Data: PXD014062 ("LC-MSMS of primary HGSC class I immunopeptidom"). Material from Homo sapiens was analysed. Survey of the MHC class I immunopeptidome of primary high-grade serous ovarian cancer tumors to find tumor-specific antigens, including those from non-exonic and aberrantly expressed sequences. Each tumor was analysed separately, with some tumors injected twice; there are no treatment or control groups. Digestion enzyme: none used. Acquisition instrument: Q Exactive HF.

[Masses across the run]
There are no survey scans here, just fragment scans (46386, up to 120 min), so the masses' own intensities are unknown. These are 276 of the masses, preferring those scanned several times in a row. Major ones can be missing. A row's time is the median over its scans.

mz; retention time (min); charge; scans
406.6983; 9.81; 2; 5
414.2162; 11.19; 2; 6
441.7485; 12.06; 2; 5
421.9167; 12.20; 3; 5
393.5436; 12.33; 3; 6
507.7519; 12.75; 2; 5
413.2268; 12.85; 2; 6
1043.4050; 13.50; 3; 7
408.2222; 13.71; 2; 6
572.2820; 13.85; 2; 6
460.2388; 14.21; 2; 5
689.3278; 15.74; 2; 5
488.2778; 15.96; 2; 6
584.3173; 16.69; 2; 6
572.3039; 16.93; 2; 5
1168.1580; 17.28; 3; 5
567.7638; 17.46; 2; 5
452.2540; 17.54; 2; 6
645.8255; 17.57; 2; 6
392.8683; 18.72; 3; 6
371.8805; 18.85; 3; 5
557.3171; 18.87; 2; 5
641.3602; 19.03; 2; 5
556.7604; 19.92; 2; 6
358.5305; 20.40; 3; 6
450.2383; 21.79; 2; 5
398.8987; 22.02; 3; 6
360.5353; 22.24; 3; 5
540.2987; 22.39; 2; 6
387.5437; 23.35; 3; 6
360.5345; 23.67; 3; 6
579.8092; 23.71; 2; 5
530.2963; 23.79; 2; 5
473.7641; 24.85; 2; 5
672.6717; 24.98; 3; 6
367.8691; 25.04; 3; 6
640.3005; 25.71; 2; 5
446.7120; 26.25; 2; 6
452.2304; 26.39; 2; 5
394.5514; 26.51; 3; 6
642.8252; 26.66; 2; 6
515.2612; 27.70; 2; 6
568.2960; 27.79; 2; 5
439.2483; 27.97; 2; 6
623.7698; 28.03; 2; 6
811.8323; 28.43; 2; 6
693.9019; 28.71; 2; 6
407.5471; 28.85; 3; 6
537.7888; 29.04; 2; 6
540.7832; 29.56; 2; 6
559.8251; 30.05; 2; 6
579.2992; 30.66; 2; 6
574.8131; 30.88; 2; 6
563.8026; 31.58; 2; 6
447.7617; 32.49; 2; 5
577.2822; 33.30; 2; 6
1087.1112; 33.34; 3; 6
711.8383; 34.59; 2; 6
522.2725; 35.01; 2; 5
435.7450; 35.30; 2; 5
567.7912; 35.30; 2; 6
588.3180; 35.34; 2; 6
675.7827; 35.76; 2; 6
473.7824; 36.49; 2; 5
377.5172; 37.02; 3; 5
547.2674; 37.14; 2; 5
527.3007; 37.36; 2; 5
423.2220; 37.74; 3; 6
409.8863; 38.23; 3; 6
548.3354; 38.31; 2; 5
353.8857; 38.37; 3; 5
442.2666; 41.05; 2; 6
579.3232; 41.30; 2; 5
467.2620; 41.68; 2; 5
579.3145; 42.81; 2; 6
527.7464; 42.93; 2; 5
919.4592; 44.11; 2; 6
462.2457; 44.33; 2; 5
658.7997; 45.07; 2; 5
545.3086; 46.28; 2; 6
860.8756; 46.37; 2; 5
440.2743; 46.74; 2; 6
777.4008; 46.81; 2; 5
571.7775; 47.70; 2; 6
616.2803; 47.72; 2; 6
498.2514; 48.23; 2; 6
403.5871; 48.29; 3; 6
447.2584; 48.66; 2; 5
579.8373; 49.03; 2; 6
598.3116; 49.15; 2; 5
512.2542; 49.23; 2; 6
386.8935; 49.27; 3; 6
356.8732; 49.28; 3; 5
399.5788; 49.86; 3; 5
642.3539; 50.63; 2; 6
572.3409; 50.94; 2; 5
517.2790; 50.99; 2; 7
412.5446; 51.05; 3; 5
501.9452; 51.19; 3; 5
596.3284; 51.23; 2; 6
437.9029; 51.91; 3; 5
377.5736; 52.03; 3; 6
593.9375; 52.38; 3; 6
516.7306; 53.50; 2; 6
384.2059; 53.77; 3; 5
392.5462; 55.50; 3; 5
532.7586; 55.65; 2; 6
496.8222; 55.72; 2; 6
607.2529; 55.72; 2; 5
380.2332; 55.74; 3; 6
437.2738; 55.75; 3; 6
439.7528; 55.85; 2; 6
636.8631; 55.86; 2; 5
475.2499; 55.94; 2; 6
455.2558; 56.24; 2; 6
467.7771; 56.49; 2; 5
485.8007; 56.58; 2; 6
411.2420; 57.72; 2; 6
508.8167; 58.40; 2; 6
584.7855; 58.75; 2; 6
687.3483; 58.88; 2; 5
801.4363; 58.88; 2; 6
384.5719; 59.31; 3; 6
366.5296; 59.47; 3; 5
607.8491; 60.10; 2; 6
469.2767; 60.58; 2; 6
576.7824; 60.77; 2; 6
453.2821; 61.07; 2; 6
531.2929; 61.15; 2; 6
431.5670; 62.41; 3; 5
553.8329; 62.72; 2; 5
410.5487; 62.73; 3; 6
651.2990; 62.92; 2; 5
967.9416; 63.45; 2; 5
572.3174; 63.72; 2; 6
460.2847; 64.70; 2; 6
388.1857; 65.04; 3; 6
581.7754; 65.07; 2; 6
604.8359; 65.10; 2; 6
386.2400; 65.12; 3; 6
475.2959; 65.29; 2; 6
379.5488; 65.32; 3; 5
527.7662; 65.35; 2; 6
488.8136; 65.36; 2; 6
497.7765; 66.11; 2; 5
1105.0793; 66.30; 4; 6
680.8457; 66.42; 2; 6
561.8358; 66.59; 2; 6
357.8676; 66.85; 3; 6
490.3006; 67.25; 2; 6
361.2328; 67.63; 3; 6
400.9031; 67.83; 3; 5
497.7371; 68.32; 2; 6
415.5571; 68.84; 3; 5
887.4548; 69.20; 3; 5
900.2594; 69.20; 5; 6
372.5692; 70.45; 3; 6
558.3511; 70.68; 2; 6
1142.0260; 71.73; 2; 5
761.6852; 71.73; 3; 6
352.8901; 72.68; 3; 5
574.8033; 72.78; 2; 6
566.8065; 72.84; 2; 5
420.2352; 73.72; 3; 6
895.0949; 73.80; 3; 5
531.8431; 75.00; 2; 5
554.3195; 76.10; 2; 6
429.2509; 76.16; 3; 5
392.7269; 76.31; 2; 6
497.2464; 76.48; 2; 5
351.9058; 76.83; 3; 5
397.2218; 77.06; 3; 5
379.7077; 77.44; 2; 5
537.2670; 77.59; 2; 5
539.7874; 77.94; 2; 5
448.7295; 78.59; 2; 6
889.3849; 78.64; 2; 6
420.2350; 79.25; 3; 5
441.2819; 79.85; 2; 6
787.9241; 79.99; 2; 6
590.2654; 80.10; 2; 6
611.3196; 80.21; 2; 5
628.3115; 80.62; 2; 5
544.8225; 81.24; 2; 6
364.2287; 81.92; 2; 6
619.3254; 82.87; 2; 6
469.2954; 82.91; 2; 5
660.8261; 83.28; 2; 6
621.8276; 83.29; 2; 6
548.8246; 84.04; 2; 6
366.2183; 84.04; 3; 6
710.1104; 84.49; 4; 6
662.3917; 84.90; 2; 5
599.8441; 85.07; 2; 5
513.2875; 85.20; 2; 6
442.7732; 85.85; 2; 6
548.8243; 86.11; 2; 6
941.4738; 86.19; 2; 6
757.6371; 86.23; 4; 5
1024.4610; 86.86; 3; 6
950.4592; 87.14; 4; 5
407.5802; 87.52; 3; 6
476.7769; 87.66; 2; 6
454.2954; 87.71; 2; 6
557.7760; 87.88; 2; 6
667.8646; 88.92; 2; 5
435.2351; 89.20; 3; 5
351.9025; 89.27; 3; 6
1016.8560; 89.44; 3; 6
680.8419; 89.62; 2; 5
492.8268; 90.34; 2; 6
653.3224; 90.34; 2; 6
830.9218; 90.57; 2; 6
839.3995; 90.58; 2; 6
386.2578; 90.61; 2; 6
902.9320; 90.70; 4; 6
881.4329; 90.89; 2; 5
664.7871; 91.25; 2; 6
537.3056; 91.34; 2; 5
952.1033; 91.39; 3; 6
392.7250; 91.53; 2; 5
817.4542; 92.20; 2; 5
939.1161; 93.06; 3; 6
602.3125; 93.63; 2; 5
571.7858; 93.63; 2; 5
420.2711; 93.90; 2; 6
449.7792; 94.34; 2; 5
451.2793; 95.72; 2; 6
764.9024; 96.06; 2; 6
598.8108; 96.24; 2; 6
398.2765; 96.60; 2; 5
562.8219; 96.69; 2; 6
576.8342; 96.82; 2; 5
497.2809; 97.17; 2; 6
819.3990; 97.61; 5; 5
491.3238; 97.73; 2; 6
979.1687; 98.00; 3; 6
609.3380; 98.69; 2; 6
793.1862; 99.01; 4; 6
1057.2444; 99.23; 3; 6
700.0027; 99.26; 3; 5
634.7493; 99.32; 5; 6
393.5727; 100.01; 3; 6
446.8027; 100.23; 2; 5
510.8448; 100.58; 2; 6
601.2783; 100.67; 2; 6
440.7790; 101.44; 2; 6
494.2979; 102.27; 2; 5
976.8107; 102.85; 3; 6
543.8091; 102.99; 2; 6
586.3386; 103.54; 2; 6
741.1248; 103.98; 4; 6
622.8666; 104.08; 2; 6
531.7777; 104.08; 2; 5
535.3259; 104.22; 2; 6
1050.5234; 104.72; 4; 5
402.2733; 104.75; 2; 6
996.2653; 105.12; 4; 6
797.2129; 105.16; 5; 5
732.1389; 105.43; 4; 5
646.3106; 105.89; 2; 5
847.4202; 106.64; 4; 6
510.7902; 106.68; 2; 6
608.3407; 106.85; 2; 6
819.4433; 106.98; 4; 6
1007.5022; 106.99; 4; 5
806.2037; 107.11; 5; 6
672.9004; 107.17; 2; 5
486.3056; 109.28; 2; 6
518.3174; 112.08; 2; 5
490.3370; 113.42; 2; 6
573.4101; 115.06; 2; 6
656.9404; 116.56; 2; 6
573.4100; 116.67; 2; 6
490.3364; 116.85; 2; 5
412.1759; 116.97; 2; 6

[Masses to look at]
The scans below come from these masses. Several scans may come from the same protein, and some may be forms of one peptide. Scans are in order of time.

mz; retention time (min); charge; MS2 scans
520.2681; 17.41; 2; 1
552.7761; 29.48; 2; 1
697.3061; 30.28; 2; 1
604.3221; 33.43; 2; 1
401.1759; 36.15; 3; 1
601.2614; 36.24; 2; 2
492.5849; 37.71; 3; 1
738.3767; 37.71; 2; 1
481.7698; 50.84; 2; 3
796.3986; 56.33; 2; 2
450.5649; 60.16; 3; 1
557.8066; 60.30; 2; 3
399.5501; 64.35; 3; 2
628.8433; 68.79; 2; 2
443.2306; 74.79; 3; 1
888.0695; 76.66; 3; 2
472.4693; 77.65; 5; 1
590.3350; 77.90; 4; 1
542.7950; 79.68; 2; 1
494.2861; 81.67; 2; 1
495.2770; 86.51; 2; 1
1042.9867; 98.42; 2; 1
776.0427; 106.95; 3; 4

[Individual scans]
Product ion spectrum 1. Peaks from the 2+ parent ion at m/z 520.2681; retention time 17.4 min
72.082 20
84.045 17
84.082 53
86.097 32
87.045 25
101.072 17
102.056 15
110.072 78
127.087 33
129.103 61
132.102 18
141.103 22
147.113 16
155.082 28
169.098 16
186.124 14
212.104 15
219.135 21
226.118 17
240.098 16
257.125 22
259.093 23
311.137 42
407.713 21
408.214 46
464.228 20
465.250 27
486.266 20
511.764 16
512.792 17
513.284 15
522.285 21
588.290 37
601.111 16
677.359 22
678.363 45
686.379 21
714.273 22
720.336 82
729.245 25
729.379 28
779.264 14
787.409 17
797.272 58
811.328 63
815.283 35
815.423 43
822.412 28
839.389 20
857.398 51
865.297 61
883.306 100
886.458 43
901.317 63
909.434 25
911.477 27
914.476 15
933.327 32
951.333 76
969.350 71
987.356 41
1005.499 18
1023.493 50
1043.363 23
Peak identities: 132.102 -> y1 +L, 219.135 -> y2 +S, 677.359 -> y7, 407.713 -> y8++ +H, 155.082 -> b2 +GP, 226.118 -> b3 +A, 127.087 -> a2, 86.097 -> immonium L/I, 110.072 -> immonium H
Top candidate: GPAHGRSASSL
Posterior probability: 65%
From: Uncharacterized bromodomain-containing protein 10 (BRD10, Q5HYC2), if the peptide is right

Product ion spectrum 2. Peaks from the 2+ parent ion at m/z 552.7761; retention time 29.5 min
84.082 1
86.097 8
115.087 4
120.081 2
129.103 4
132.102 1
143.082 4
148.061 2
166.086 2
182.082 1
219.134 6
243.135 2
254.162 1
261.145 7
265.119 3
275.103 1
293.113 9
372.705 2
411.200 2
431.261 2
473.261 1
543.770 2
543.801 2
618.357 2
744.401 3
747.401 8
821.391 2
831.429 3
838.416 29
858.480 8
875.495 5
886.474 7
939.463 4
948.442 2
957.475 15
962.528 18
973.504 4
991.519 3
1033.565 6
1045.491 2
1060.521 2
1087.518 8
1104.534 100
Peak identities: 166.086 -> y1 +F, 948.442 -> y8, 254.162 -> b2 +RP, 838.416 -> b7, 939.463 -> b8 +T, 821.391 -> b7-NH3, 411.200 -> b7-NH3++, 543.770 -> p-H2O++, 120.081 -> immonium F
Top candidate: RPRPSEDTF
Posterior probability: 90%
From: Protein phosphatase 1 regulatory subunit 35 (PPP1R35, Q8TAP8)
Another precursor seems to contribute: AASKERSGVSL/2 at m/z 552.80, with 132.102 -> y1, 143.082 -> b2, 219.134 -> y2, 618.357 -> y6, 747.401 -> y7, 875.495 -> y8, 886.474 -> b9, 962.528 -> y9, 973.504 -> b10, 1033.565 -> y10

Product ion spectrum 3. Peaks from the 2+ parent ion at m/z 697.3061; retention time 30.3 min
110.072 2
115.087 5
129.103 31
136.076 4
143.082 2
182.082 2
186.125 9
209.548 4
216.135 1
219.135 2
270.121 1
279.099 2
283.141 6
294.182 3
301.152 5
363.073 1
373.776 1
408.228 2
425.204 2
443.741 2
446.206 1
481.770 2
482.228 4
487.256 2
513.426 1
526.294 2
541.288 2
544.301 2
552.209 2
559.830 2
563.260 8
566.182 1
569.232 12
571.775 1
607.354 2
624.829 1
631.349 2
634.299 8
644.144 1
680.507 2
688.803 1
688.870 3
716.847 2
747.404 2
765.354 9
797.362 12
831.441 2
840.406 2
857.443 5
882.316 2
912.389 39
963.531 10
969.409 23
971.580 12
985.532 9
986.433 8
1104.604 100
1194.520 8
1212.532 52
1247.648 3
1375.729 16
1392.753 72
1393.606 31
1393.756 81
Peak identities: 182.082 -> y1 +Y, 425.204 -> y3 +KD, 482.228 -> y4 +G, 563.260 -> b4, 634.299 -> b5 +A, 797.362 -> b6 +Y, 912.389 -> b7 +D, 969.409 -> b8 +G, 1212.532 -> b10 +KD, 279.099 -> y2-H2O, 1194.520 -> b10-H2O, 1393.606 -> p, 301.152 -> int(DGK), 136.076 -> immonium Y
Top candidate: YRQDAYDGKDY
Posterior probability: 99%
From: HLA class I histocompatibility antigen, A alpha chain (HLA-A, P04439)

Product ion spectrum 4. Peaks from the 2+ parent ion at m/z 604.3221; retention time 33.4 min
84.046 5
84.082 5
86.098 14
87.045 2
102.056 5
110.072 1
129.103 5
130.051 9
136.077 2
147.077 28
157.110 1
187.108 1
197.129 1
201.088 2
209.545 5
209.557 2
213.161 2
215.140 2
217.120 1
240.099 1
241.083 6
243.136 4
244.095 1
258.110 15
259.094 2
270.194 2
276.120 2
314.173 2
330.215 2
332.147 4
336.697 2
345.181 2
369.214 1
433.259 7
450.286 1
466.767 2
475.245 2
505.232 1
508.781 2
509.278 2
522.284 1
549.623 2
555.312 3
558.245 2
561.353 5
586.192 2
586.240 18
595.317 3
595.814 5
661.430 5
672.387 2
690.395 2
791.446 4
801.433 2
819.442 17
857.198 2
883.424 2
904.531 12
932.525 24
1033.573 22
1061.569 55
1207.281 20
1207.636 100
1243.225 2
Peak identities: 147.077 -> y1 +Q, 276.120 -> y2 +E, 270.194 -> b2 +RL, 433.259 -> b3 +Y, 561.353 -> b4 +K, 690.395 -> b5 +E, 819.442 -> b6 +E, 932.525 -> b7 +L, 466.767 -> b7++, 1061.569 -> b8 +E, 130.051 -> y1-NH3, 258.110 -> y2-H2O, 259.094 -> y2-NH3, 672.387 -> b5-H2O, 336.697 -> b5-H2O++, 801.433 -> b6-H2O, 522.284 -> b8-H2O++, 791.446 -> a6, 904.531 -> a7, 1033.573 -> a8, 595.317 -> p-H2O++, 595.814 -> p-NH3++, 1207.636 -> p, 215.140 -> int(EL-CO), 243.136 -> int(EL), 84.046 -> immonium E-H2O, 84.082 -> immonium K-NH3, 86.098 -> immonium L/I, 102.056 -> immonium E, 136.077 -> immonium Y
Top candidate: RLYKEELEQ
Posterior probability: 98%
From: Lamin-B1 (LMNB1, P20700)

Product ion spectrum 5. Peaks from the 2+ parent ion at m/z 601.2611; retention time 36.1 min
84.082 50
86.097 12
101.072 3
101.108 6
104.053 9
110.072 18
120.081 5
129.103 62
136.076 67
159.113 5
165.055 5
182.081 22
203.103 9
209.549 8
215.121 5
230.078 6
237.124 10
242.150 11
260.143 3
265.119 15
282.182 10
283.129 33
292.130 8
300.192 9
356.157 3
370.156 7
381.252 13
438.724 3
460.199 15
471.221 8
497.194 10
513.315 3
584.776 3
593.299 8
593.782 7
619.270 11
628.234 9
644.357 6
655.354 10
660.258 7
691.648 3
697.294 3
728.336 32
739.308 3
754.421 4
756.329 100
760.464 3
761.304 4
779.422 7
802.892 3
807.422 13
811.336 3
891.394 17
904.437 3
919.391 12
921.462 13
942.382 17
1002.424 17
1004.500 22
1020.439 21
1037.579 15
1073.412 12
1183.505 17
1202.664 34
Peak identities: 182.081 -> y1 +Y, 283.129 -> y2 +T, 697.294 -> y6, 811.336 -> y7 +N, 942.382 -> y8 +M, 1073.412 -> y9 +M, 260.143 -> b2 +KM, 619.270 -> b6, 756.329 -> b7 +H, 919.391 -> b8 +Y, 460.199 -> b8++, 1020.439 -> b9 +T, 265.119 -> y2-H2O, 739.308 -> b7-NH3, 370.156 -> b7-NH3++, 1002.424 -> b9-H2O, 101.108 -> a1, 728.336 -> a7, 891.394 -> a8, 84.082 -> immonium K-NH3, 104.053 -> immonium M, 110.072 -> immonium H, 136.076 -> immonium Y
Top candidate: KMMNGGHYTY
Posterior probability: 99%
From: Parkinson disease protein 7 (PARK7, Q99497)

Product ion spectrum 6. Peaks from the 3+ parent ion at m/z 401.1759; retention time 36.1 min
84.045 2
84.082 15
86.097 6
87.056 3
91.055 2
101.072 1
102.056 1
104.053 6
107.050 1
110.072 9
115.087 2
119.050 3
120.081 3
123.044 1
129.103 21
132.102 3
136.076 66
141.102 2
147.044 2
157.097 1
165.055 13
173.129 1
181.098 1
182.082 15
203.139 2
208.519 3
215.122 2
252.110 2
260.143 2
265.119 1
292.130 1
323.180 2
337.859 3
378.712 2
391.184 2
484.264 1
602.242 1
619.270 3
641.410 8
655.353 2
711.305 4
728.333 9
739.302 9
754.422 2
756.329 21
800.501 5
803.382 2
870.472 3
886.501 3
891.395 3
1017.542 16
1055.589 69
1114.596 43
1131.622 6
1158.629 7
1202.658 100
Same neutral mass as scan 5, in a different charge state and at about the same time. Shared peaks include that scan's b2, b6, b7 and y1.
Peak identities: 182.082 -> y1 +Y, 292.130 -> y4++ +HYT, 260.143 -> b2 +KM, 391.184 -> b3 +M, 619.270 -> b6 +NGG, 756.329 -> b7 +H, 265.119 -> y2-H2O, 602.242 -> b6-NH3, 739.302 -> b7-NH3, 728.333 -> a7, 252.110 -> int(GGH), 84.082 -> immonium K-NH3, 87.056 -> immonium N, 104.053 -> immonium M, 110.072 -> immonium H, 136.076 -> immonium Y
Top candidate: KMMNGGHYTY
Posterior probability: 99%
From: Parkinson disease protein 7 (PARK7, Q99497)

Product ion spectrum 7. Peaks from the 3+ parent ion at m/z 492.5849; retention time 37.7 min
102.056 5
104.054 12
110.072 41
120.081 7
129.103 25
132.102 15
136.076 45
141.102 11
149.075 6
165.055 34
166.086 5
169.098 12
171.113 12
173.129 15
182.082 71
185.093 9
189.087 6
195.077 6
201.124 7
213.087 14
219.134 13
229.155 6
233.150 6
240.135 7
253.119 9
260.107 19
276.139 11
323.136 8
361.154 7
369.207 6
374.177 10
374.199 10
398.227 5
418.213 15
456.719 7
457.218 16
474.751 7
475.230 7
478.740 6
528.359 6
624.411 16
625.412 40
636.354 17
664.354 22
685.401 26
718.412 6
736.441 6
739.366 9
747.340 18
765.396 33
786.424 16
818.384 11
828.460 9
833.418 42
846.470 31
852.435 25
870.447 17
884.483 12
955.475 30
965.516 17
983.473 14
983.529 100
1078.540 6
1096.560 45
Peak identities: 182.082 -> y1 +Y, 884.483 -> b7, 1096.560 -> b9 +PD, 240.135 -> b2-NH3, 120.081 -> b2-H2O++, 1078.540 -> b9-H2O, 102.056 -> immonium E, 136.076 -> immonium Y
Top candidate: KQKEIQEPDPTY
Posterior probability: 90%
From: SWI/SNF-related matrix-associated actin-dependent regulator of chromatin subfamily A member 5 (SMARCA5, O60264)

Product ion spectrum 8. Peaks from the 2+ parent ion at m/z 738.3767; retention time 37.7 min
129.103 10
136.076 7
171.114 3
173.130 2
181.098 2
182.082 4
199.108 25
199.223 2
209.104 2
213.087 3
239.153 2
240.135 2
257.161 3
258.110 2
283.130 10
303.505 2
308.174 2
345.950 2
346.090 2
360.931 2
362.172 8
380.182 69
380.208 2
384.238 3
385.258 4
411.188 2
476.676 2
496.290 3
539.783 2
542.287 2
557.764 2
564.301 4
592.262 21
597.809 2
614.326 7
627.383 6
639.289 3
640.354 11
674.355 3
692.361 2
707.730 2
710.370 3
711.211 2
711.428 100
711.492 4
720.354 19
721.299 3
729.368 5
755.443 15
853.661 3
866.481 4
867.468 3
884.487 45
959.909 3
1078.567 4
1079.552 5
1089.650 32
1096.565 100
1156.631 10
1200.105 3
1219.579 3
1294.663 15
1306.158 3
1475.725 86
Same neutral mass as scan 7, in a different charge state and at about the same time. Shared peaks include scan 7's b7, b9 and y1.
Peak identities: 182.082 -> y1 +Y, 283.130 -> y2 +T, 380.182 -> y3 +P, 592.262 -> y5 +PD, 721.299 -> y6 +E, 1219.579 -> y10, 257.161 -> b2 +KQ, 385.258 -> b3 +K, 627.383 -> b5 +EI, 755.443 -> b6 +Q, 884.487 -> b7 +E, 1096.565 -> b9 +PD, 1294.663 -> b11 +PT, 362.172 -> y3-H2O, 239.153 -> b2-H2O, 240.135 -> b2-NH3, 496.290 -> b4-H2O, 866.481 -> b7-H2O, 867.468 -> b7-NH3, 1078.567 -> b9-H2O, 1079.552 -> b9-NH3, 539.783 -> b9-H2O++, 729.368 -> p-H2O++, 171.114 -> int(PT-CO), 181.098 -> int(PT-H2O), 199.108 -> int(PT), 213.087 -> int(PD), 258.110 -> int(QE), 411.188 -> int(PDPT), 136.076 -> immonium Y
Top candidate: KQKEIQEPDPTY
Posterior probability: 90%
From: SWI/SNF-related matrix-associated actin-dependent regulator of chromatin subfamily A member 5 (SMARCA5, O60264)

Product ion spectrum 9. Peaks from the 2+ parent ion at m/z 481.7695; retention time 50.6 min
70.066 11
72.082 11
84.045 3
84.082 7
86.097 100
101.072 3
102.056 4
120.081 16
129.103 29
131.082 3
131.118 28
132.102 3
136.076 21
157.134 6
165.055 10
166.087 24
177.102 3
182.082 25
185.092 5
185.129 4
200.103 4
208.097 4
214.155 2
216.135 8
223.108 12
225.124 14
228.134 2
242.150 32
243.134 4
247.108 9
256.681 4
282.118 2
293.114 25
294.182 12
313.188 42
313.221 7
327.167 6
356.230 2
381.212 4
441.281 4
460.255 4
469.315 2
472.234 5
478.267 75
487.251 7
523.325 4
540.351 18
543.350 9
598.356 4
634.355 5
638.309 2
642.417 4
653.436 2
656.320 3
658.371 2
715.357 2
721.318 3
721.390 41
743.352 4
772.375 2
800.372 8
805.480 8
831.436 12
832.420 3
Peak identities: 166.087 -> y1 +F, 294.182 -> y2 +K, 381.212 -> y3 +S, 478.267 -> y4 +P, 634.355 -> y6 +GV, 721.390 -> y7 +S, 242.150 -> b2 +LQ, 460.255 -> y4-H2O, 831.436 -> y8-H2O, 832.420 -> y8-NH3, 225.124 -> b2-NH3, 214.155 -> a2, 185.092 -> int(PS), 216.135 -> int(SK), 313.188 -> int(PSK), 70.066 -> immonium P, 72.082 -> immonium V, 84.045 -> immonium Q-NH3, 84.082 -> immonium K-NH3, 86.097 -> immonium L/I, 101.072 -> immonium Q, 120.081 -> immonium F
Top candidate: LQSGVPSKF
Posterior probability: 99%
From: Immunoglobulin kappa variable 1-16 (IGKV1-16, P04430)

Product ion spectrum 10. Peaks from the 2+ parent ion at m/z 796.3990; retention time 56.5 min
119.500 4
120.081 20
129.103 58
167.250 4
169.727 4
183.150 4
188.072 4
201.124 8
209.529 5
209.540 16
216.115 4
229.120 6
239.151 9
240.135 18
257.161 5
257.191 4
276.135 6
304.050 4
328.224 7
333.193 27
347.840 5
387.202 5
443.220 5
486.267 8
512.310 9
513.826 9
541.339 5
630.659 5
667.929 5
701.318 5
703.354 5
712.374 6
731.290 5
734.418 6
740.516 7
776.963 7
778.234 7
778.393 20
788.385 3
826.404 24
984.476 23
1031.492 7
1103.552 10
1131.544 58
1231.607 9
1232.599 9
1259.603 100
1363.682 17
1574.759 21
Peak identities: 333.193 -> y2 +KW, 1363.682 -> y12, 229.120 -> b2 +VE, 486.267 -> b4 +TR, 826.404 -> b8, 984.476 -> b10 +GT, 1131.544 -> b11 +F, 1259.603 -> b12 +Q, 201.124 -> a2, 1103.552 -> a11, 1231.607 -> a12, 257.161 -> int(QK), 276.135 -> int(FQ), 387.202 -> int(ETR), 120.081 -> immonium F
Top candidate: VETRPAGDGTFQKW
Posterior probability: 90%
From: HLA class I histocompatibility antigen, A alpha chain (HLA-A, P04439) (or a close relative)

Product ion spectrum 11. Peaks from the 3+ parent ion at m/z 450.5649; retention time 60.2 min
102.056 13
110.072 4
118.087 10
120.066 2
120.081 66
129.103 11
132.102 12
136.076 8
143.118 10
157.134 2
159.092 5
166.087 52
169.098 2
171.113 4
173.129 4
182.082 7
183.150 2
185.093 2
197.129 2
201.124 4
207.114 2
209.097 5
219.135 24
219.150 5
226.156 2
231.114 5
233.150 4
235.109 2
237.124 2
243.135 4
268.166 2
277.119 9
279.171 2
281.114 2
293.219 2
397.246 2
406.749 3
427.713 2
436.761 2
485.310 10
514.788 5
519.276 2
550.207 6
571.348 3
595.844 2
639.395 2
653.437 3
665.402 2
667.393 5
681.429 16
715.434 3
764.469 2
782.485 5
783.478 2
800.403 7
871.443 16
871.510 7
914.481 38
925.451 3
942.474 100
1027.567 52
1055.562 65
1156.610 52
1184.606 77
Peak identities: 166.087 -> y1 +F, 800.403 -> b6, 871.443 -> b7 +A, 942.474 -> b8 +A, 1055.562 -> b9 +L, 1184.606 -> b10 +E, 277.119 -> y2-H2O, 427.713 -> b7-NH3++, 925.451 -> b8-NH3, 519.276 -> b9-H2O++, 914.481 -> a8, 1027.567 -> a9, 1156.610 -> a10, 243.135 -> int(LE), 102.056 -> immonium E, 120.081 -> immonium F
Top candidate: RQRETEAALEF
Posterior probability: 90%
From: Glucose-induced degradation protein 8 homolog (GID8, Q9NWU2)

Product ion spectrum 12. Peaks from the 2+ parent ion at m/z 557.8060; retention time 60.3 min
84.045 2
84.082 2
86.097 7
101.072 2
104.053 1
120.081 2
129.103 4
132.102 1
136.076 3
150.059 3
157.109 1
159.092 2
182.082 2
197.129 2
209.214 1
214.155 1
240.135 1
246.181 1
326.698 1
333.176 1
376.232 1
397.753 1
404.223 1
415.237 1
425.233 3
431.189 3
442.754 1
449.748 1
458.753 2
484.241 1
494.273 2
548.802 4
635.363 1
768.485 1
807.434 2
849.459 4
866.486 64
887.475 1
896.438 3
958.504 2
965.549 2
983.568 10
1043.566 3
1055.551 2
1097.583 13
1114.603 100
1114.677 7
Peak identities: 150.059 -> y1 +M, 958.504 -> y8, 866.486 -> b7, 965.549 -> b8 +V, 849.459 -> b7-NH3, 425.233 -> b7-NH3++, 548.802 -> p-H2O++, 1114.603 -> p, 84.045 -> immonium E-H2O, 86.097 -> immonium L/I, 104.053 -> immonium M
Top candidate: RPDLVERVM
Posterior probability: 70%
From: Calpain-15 (CAPN15, O75808), if the peptide is right

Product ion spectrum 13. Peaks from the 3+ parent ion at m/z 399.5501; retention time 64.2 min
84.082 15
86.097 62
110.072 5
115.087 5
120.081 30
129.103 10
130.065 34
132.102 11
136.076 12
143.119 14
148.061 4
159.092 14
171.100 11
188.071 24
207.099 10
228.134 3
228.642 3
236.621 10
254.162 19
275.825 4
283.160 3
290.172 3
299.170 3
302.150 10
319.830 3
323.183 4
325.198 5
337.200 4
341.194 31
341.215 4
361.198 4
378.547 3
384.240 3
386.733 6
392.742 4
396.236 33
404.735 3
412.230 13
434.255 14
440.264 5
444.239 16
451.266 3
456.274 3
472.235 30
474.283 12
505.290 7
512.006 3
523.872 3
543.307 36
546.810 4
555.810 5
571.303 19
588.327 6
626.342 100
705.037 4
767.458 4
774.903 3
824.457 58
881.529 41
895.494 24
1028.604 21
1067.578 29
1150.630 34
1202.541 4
Peak identities: 302.150 -> y2 +PW, 626.342 -> y5 +PRA, 341.194 -> b3 +SPR, 171.100 -> b3++, 472.235 -> b4 +M, 236.621 -> b4++, 571.303 -> b5 +V, 824.457 -> b7 +PR, 895.494 -> b8 +A, 323.183 -> b3-H2O, 444.239 -> a4, 543.307 -> a5, 325.198 -> int(PRA), 159.092 -> immonium W
Top candidate: SPRMVPRAPW
Posterior probability: 99%
From: HLA class I histocompatibility antigen, alpha chain E (HLA-E, P13747)

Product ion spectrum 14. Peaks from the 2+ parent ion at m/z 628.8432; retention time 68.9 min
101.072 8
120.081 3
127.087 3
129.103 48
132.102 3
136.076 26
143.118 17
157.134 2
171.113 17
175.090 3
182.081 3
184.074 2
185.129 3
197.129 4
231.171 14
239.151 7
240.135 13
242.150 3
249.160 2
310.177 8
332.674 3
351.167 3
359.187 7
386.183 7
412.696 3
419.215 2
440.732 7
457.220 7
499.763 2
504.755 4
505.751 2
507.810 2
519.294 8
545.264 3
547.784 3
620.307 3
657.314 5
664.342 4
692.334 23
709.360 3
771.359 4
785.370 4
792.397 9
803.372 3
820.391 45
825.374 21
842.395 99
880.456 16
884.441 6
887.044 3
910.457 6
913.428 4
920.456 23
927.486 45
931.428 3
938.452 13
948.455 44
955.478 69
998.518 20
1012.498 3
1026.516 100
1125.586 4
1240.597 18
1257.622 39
Peak identities: 132.102 -> y1 +L, 231.171 -> y2 +V, 657.314 -> b6, 785.370 -> b7 +Q, 842.395 -> b8 +G, 955.478 -> b9 +I, 1026.516 -> b10 +A, 1125.586 -> b11 +V, 825.374 -> b8-NH3, 412.696 -> b8-H2O++, 938.452 -> b9-NH3, 504.755 -> b10-H2O++, 927.486 -> a9, 998.518 -> a10, 242.150 -> int(GIA), 101.072 -> immonium Q
Top candidate: APRMSNQGIAVL
Posterior probability: 99%
From: Kelch-like protein 22 (KLHL22, Q53GT1)

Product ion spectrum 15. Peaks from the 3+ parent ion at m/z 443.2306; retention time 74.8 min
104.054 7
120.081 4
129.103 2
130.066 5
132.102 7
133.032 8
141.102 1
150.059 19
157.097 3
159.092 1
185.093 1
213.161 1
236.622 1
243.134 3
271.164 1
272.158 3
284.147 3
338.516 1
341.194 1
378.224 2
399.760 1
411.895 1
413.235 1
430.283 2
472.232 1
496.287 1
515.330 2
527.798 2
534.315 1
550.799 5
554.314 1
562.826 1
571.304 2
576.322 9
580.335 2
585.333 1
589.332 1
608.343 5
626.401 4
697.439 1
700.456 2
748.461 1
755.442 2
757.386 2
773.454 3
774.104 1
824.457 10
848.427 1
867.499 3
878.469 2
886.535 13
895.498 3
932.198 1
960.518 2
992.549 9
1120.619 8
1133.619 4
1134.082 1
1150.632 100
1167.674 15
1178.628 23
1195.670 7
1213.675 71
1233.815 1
Relative to scan 13, this peptide measures about 131.04 Da heavier. Recurring here: that scan's b3, b4, b4++, b5, b7 and b8. Moved by the same mass: that scan's y5 to 757.386 (y6 here).
Peak identities: 150.059 -> y1 +M, 757.386 -> y6, 185.093 -> b2 +SP, 341.194 -> b3 +R, 472.232 -> b4 +M, 236.622 -> b4++, 571.304 -> b5 +V, 824.457 -> b7 +PR, 895.498 -> b8 +A, 992.549 -> b9 +P, 1178.628 -> b10 +W, 878.469 -> b8-NH3, 157.097 -> a2, 867.499 -> a8, 1150.632 -> a10, 104.054 -> immonium M, 159.092 -> immonium W
Top candidate: SPRMVPRAPWM
Posterior probability: 99%
From: HLA class I histocompatibility antigen, alpha chain E (HLA-E, P13747)

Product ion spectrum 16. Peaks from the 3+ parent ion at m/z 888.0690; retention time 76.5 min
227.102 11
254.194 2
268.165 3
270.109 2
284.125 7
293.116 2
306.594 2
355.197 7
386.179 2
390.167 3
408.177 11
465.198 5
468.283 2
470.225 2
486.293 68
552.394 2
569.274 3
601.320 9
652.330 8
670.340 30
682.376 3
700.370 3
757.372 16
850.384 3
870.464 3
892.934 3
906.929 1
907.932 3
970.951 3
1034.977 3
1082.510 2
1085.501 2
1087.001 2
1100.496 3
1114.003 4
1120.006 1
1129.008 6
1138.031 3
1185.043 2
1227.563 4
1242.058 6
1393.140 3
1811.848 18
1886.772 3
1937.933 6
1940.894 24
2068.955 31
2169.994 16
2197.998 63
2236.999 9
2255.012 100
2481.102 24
Peak identities: 408.177 -> y3 +PEY, 465.198 -> y4 +G, 1811.848 -> b16, 1940.894 -> b17 +E, 970.951 -> b17++, 2068.955 -> b18 +Q, 1034.977 -> b18++, 2197.998 -> b19 +E, 2255.012 -> b20 +G, 2481.102 -> b22 +PE, 293.116 -> y2-H2O, 390.167 -> y3-H2O, 2236.999 -> b20-H2O, 2169.994 -> a19, 227.102 -> int(EP), 284.125 -> int(EGP)
Top candidate: DSDAASQRMEPRAPWIEQEGPEY
Posterior probability: 90%
From: HLA class I histocompatibility antigen, A alpha chain (HLA-A, P04439)

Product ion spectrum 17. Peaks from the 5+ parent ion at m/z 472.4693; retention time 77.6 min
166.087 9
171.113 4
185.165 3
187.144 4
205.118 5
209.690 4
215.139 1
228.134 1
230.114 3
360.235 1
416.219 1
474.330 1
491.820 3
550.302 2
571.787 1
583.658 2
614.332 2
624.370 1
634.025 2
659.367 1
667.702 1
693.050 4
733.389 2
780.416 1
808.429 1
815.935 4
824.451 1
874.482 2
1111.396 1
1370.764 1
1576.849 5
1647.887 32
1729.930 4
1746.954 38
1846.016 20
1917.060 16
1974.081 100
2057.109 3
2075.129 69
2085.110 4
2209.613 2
Peak identities: 360.235 -> y3 +RKG, 1576.849 -> y13, 1647.887 -> y14 +A, 824.451 -> y14++, 1746.954 -> y15 +V, 1846.016 -> y16 +V, 1917.060 -> y17 +A, 1974.081 -> y18 +G, 2075.129 -> y19 +T, 171.113 -> b2 +AV, 780.416 -> y13-NH3++, 815.935 -> y14-NH3++, 1729.930 -> y15-NH3, 2057.109 -> y19-H2O, 187.144 -> int(IT-CO), 215.139 -> int(IT), 228.134 -> int(GAV), 230.114 -> int(TGA)
Top candidate: AVITGAVVAAVMWRRKSSDRKG
Posterior probability: 90%
From: HLA class I histocompatibility antigen, A alpha chain (HLA-A, P04439)

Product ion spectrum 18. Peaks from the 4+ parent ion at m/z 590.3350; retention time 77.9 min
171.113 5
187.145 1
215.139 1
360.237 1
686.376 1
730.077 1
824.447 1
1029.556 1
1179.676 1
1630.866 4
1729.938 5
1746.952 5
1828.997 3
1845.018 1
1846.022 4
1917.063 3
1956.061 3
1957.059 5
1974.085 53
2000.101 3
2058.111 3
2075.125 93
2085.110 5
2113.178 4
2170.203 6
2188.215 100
The same neutral mass as scan 17, at another charge and at about the same time. Shared peaks include scan 17's b2, y3, y14++, y15, y16, y17, y18 and y19.
Peak identities: 360.237 -> y3 +RKG, 824.447 -> y14++, 1746.952 -> y15 +V, 1846.022 -> y16 +V, 1917.063 -> y17 +A, 1974.085 -> y18 +G, 2075.125 -> y19 +T, 2188.215 -> y20 +I, 730.077 -> y20+++, 171.113 -> b2 +AV, 1630.866 -> y14-NH3, 1729.938 -> y15-NH3, 1828.997 -> y16-NH3, 1956.061 -> y18-H2O, 1957.059 -> y18-NH3, 2058.111 -> y19-NH3, 1029.556 -> y19-NH3++, 2170.203 -> y20-H2O, 187.145 -> int(IT-CO), 215.139 -> int(IT)
Top candidate: AVITGAVVAAVMWRRKSSDRKG
Posterior probability: 90%
From: HLA class I histocompatibility antigen, A alpha chain (HLA-A, P04439)

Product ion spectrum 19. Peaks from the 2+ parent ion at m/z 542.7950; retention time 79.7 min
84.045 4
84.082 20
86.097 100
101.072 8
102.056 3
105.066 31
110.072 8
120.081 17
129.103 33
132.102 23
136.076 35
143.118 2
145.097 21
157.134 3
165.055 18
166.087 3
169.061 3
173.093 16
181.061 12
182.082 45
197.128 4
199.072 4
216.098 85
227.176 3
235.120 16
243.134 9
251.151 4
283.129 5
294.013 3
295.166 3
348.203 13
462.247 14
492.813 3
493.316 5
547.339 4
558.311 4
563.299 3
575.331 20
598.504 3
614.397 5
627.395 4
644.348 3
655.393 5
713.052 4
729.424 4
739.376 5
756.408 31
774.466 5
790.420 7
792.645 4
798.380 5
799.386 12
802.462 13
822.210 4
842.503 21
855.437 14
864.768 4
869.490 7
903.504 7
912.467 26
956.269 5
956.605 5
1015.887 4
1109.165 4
Peak identities: 182.082 -> y1 +Y, 295.166 -> y2 +L, 756.408 -> y6, 869.490 -> y7 +I, 216.098 -> b2 +SQ, 563.299 -> b5 +IPH, 790.420 -> b7 +LN, 903.504 -> b8 +L, 739.376 -> y6-NH3, 199.072 -> b2-NH3, 235.120 -> int(PH), 251.151 -> int(HL), 348.203 -> int(IPH), 462.247 -> int(PHLN), 575.331 -> int(PHLNL), 84.045 -> immonium Q-NH3, 86.097 -> immonium L/I, 101.072 -> immonium Q, 110.072 -> immonium H, 136.076 -> immonium Y
Top candidate: SQIPHLNLY
Posterior probability: 98%
From: Zinc finger protein 555 (ZNF555, Q8NEP9)

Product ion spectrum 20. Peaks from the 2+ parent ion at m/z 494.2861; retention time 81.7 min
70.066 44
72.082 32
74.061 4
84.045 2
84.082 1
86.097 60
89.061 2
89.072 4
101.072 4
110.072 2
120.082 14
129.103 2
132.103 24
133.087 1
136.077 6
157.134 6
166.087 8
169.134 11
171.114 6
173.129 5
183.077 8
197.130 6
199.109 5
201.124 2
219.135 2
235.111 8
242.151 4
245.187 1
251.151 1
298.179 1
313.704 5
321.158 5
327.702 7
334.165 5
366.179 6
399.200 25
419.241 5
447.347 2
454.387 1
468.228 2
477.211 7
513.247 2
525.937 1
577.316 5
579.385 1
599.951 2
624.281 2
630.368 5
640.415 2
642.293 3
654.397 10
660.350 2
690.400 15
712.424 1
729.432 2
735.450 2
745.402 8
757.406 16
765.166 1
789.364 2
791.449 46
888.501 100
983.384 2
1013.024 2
Peak identities: 132.103 -> y1 +L, 235.111 -> y2 +C, 577.316 -> y5 +RSV, 690.400 -> y6 +L, 791.449 -> y7 +T, 888.501 -> y8 +P, 197.130 -> b2 +VP, 298.179 -> b3 +T, 654.397 -> b6 +LRS, 327.702 -> b6++, 735.450 -> b7-H2O, 169.134 -> a2, 171.114 -> int(PT-CO), 199.109 -> int(PT), 70.066 -> immonium P, 72.082 -> immonium V, 74.061 -> immonium T, 86.097 -> immonium L/I
Top candidate: VPTLRSVCL
Posterior probability: 99%
From: SWI/SNF-related matrix-associated actin-dependent regulator of chromatin subfamily A member 5 (SMARCA5, O60264)

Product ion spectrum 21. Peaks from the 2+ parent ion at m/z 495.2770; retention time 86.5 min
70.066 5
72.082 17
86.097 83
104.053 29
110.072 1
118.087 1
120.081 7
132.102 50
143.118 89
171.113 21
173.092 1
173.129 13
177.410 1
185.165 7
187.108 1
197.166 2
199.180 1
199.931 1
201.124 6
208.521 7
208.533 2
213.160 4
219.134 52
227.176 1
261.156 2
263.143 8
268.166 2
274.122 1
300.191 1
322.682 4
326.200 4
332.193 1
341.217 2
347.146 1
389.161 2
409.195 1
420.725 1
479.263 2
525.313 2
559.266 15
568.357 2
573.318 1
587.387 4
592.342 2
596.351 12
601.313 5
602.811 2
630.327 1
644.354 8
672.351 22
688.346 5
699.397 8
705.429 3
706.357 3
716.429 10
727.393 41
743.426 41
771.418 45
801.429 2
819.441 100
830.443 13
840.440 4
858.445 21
Peak identities: 132.102 -> y1 +L, 219.134 -> y2 +S, 587.387 -> y5 +RLV, 716.429 -> y6 +E, 819.441 -> y7 +C, 171.113 -> b2 +GL, 274.122 -> b3 +C, 559.266 -> b5 +ER, 672.351 -> b6 +L, 771.418 -> b7 +V, 858.445 -> b8 +S, 201.124 -> y2-H2O, 300.191 -> y3-H2O, 801.429 -> y7-H2O, 840.440 -> b8-H2O, 420.725 -> b8-H2O++, 143.118 -> a2, 644.354 -> a6, 743.426 -> a7, 185.165 -> int(LV-CO), 187.108 -> int(VS), 213.160 -> int(LV), 389.161 -> int(CER), 72.082 -> immonium V, 86.097 -> immonium L/I
Top candidate: GLCERLVSL
Posterior probability: 99%
From: DNA-dependent protein kinase catalytic subunit (PRKDC, P78527)

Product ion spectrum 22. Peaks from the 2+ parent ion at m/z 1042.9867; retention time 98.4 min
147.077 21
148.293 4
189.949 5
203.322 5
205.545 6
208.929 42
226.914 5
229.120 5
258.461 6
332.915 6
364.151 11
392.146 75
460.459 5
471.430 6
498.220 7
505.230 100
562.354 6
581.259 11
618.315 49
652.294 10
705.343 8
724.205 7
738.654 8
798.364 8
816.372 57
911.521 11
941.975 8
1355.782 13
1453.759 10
Peak identities: 147.077 -> y1 +Q, 816.372 -> y8, 392.146 -> b3 +[Acetyl]-ADY, 505.230 -> b4 +L, 618.315 -> b5 +I, 705.343 -> b6 +S, 798.364 -> y8-H2O, 364.151 -> a3, 498.220 -> int(PDDGL)
Top candidate: [Acetyl]-ADYLISGGTSYVPDDGLTAQ
Posterior probability: 90%
From: Inosine-5'-monophosphate dehydrogenase 2 (IMPDH2, P12268)

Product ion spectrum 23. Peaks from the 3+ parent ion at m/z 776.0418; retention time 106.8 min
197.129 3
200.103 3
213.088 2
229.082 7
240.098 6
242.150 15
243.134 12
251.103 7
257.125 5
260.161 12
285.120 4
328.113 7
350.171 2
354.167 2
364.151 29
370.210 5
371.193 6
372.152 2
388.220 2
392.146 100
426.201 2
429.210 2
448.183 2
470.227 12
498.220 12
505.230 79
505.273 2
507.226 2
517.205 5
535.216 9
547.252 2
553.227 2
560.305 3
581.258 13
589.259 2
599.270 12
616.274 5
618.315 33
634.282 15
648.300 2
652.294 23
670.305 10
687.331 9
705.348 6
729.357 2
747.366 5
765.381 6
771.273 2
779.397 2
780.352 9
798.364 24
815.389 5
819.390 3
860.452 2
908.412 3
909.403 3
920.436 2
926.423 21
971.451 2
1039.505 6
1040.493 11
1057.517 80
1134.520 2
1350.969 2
Relative to scan 22, this peptide measures about 241.14 Da heavier. Shared peaks include scan 22's b3, b4, b5 and b6. Moved by the same mass: scan 22's y1 to 388.220 (y3 here), y8 to 1057.517 (y10 here).
Peak identities: 260.161 -> y2 +QL, 388.220 -> y3 +Q, 560.305 -> y5 +TA, 1057.517 -> y10, 229.082 -> b2 +[Acetyl]-AD, 392.146 -> b3 +Y, 505.230 -> b4 +L, 618.315 -> b5 +I, 705.348 -> b6 +S, 819.390 -> b8 +GG, 920.436 -> b9 +T, 242.150 -> y2-H2O, 243.134 -> y2-NH3, 370.210 -> y3-H2O, 371.193 -> y3-NH3, 1039.505 -> y10-H2O, 1040.493 -> y10-NH3, 687.331 -> b6-H2O, 364.151 -> a3, 197.129 -> int(VP), 200.103 -> int(AQ), 213.088 -> int(PD), 251.103 -> int(SY), 257.125 -> int(QQ), 328.113 -> int(PDD), 350.171 -> int(SYV), 429.210 -> int(TAQQ), 498.220 -> int(PDDGL), 599.270 -> int(PDDGLT)
Top candidate: [Acetyl]-ADYLISGGTSYVPDDGLTAQQL
Posterior probability: 99%
From: Inosine-5'-monophosphate dehydrogenase 2 (IMPDH2, P12268)

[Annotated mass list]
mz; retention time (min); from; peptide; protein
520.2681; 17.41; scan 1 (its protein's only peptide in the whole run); GPAHGRSASSL (uncertain); BRD10, if the peptide is right (rests on one peptide)
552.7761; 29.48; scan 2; RPRPSEDTF; PPP1R35
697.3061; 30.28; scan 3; YRQDAYDGKDY; HLA-A
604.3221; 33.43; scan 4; RLYKEELEQ; LMNB1
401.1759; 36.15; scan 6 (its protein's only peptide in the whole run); KMMNGGHYTY; PARK7 (rests on one peptide)
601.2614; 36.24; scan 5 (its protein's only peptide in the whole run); KMMNGGHYTY; PARK7 (rests on one peptide)
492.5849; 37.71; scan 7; KQKEIQEPDPTY; SMARCA5
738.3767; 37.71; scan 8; KQKEIQEPDPTY; SMARCA5
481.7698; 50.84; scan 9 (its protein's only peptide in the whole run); LQSGVPSKF; IGKV1-16 (rests on one peptide)
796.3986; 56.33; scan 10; VETRPAGDGTFQKW; HLA-A (or a close relative)
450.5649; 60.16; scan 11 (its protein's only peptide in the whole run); RQRETEAALEF; GID8 (rests on one peptide)
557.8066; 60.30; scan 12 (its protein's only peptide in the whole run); RPDLVERVM (uncertain); CAPN15, if the peptide is right (rests on one peptide)
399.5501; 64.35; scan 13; SPRMVPRAPW; HLA-E
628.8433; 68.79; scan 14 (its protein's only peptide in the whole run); APRMSNQGIAVL; KLHL22 (rests on one peptide)
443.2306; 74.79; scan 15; SPRMVPRAPWM; HLA-E
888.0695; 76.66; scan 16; DSDAASQRMEPRAPWIEQEGPEY; HLA-A
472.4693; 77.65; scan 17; AVITGAVVAAVMWRRKSSDRKG; HLA-A
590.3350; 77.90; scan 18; AVITGAVVAAVMWRRKSSDRKG; HLA-A
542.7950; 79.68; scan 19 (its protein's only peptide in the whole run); SQIPHLNLY; ZNF555 (rests on one peptide)
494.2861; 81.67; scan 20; VPTLRSVCL; SMARCA5
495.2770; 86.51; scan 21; GLCERLVSL; PRKDC
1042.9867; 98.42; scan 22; [Acetyl]-ADYLISGGTSYVPDDGLTAQ; IMPDH2
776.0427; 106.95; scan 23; [Acetyl]-ADYLISGGTSYVPDDGLTAQQL; IMPDH2

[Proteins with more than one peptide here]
- Scans 3, 10, 16, 17 and 18: 4 peptides of HLA class I histocompatibility antigen, A alpha chain (HLA-A, P04439). These scans cover residues 61-83, 137-147, 255-268 and 320-341 of its 365 residues. 1 of the peptides could also come from a close relative.
- Scans 7, 8 and 20: 2 peptides of SWI/SNF-related matrix-associated actin-dependent regulator of chromatin subfamily A member 5 (SMARCA5, O60264). These scans cover residues 69-80 and 252-260 of its 1052 residues.
- Scans 13 and 15: 2 peptides of HLA class I histocompatibility antigen, alpha chain E (HLA-E, P13747). These scans cover residues 63-73 of its 358 residues.
- Scans 22 and 23: 2 peptides of Inosine-5'-monophosphate dehydrogenase 2 (IMPDH2, P12268). These scans cover residues 2-23 of its 514 residues.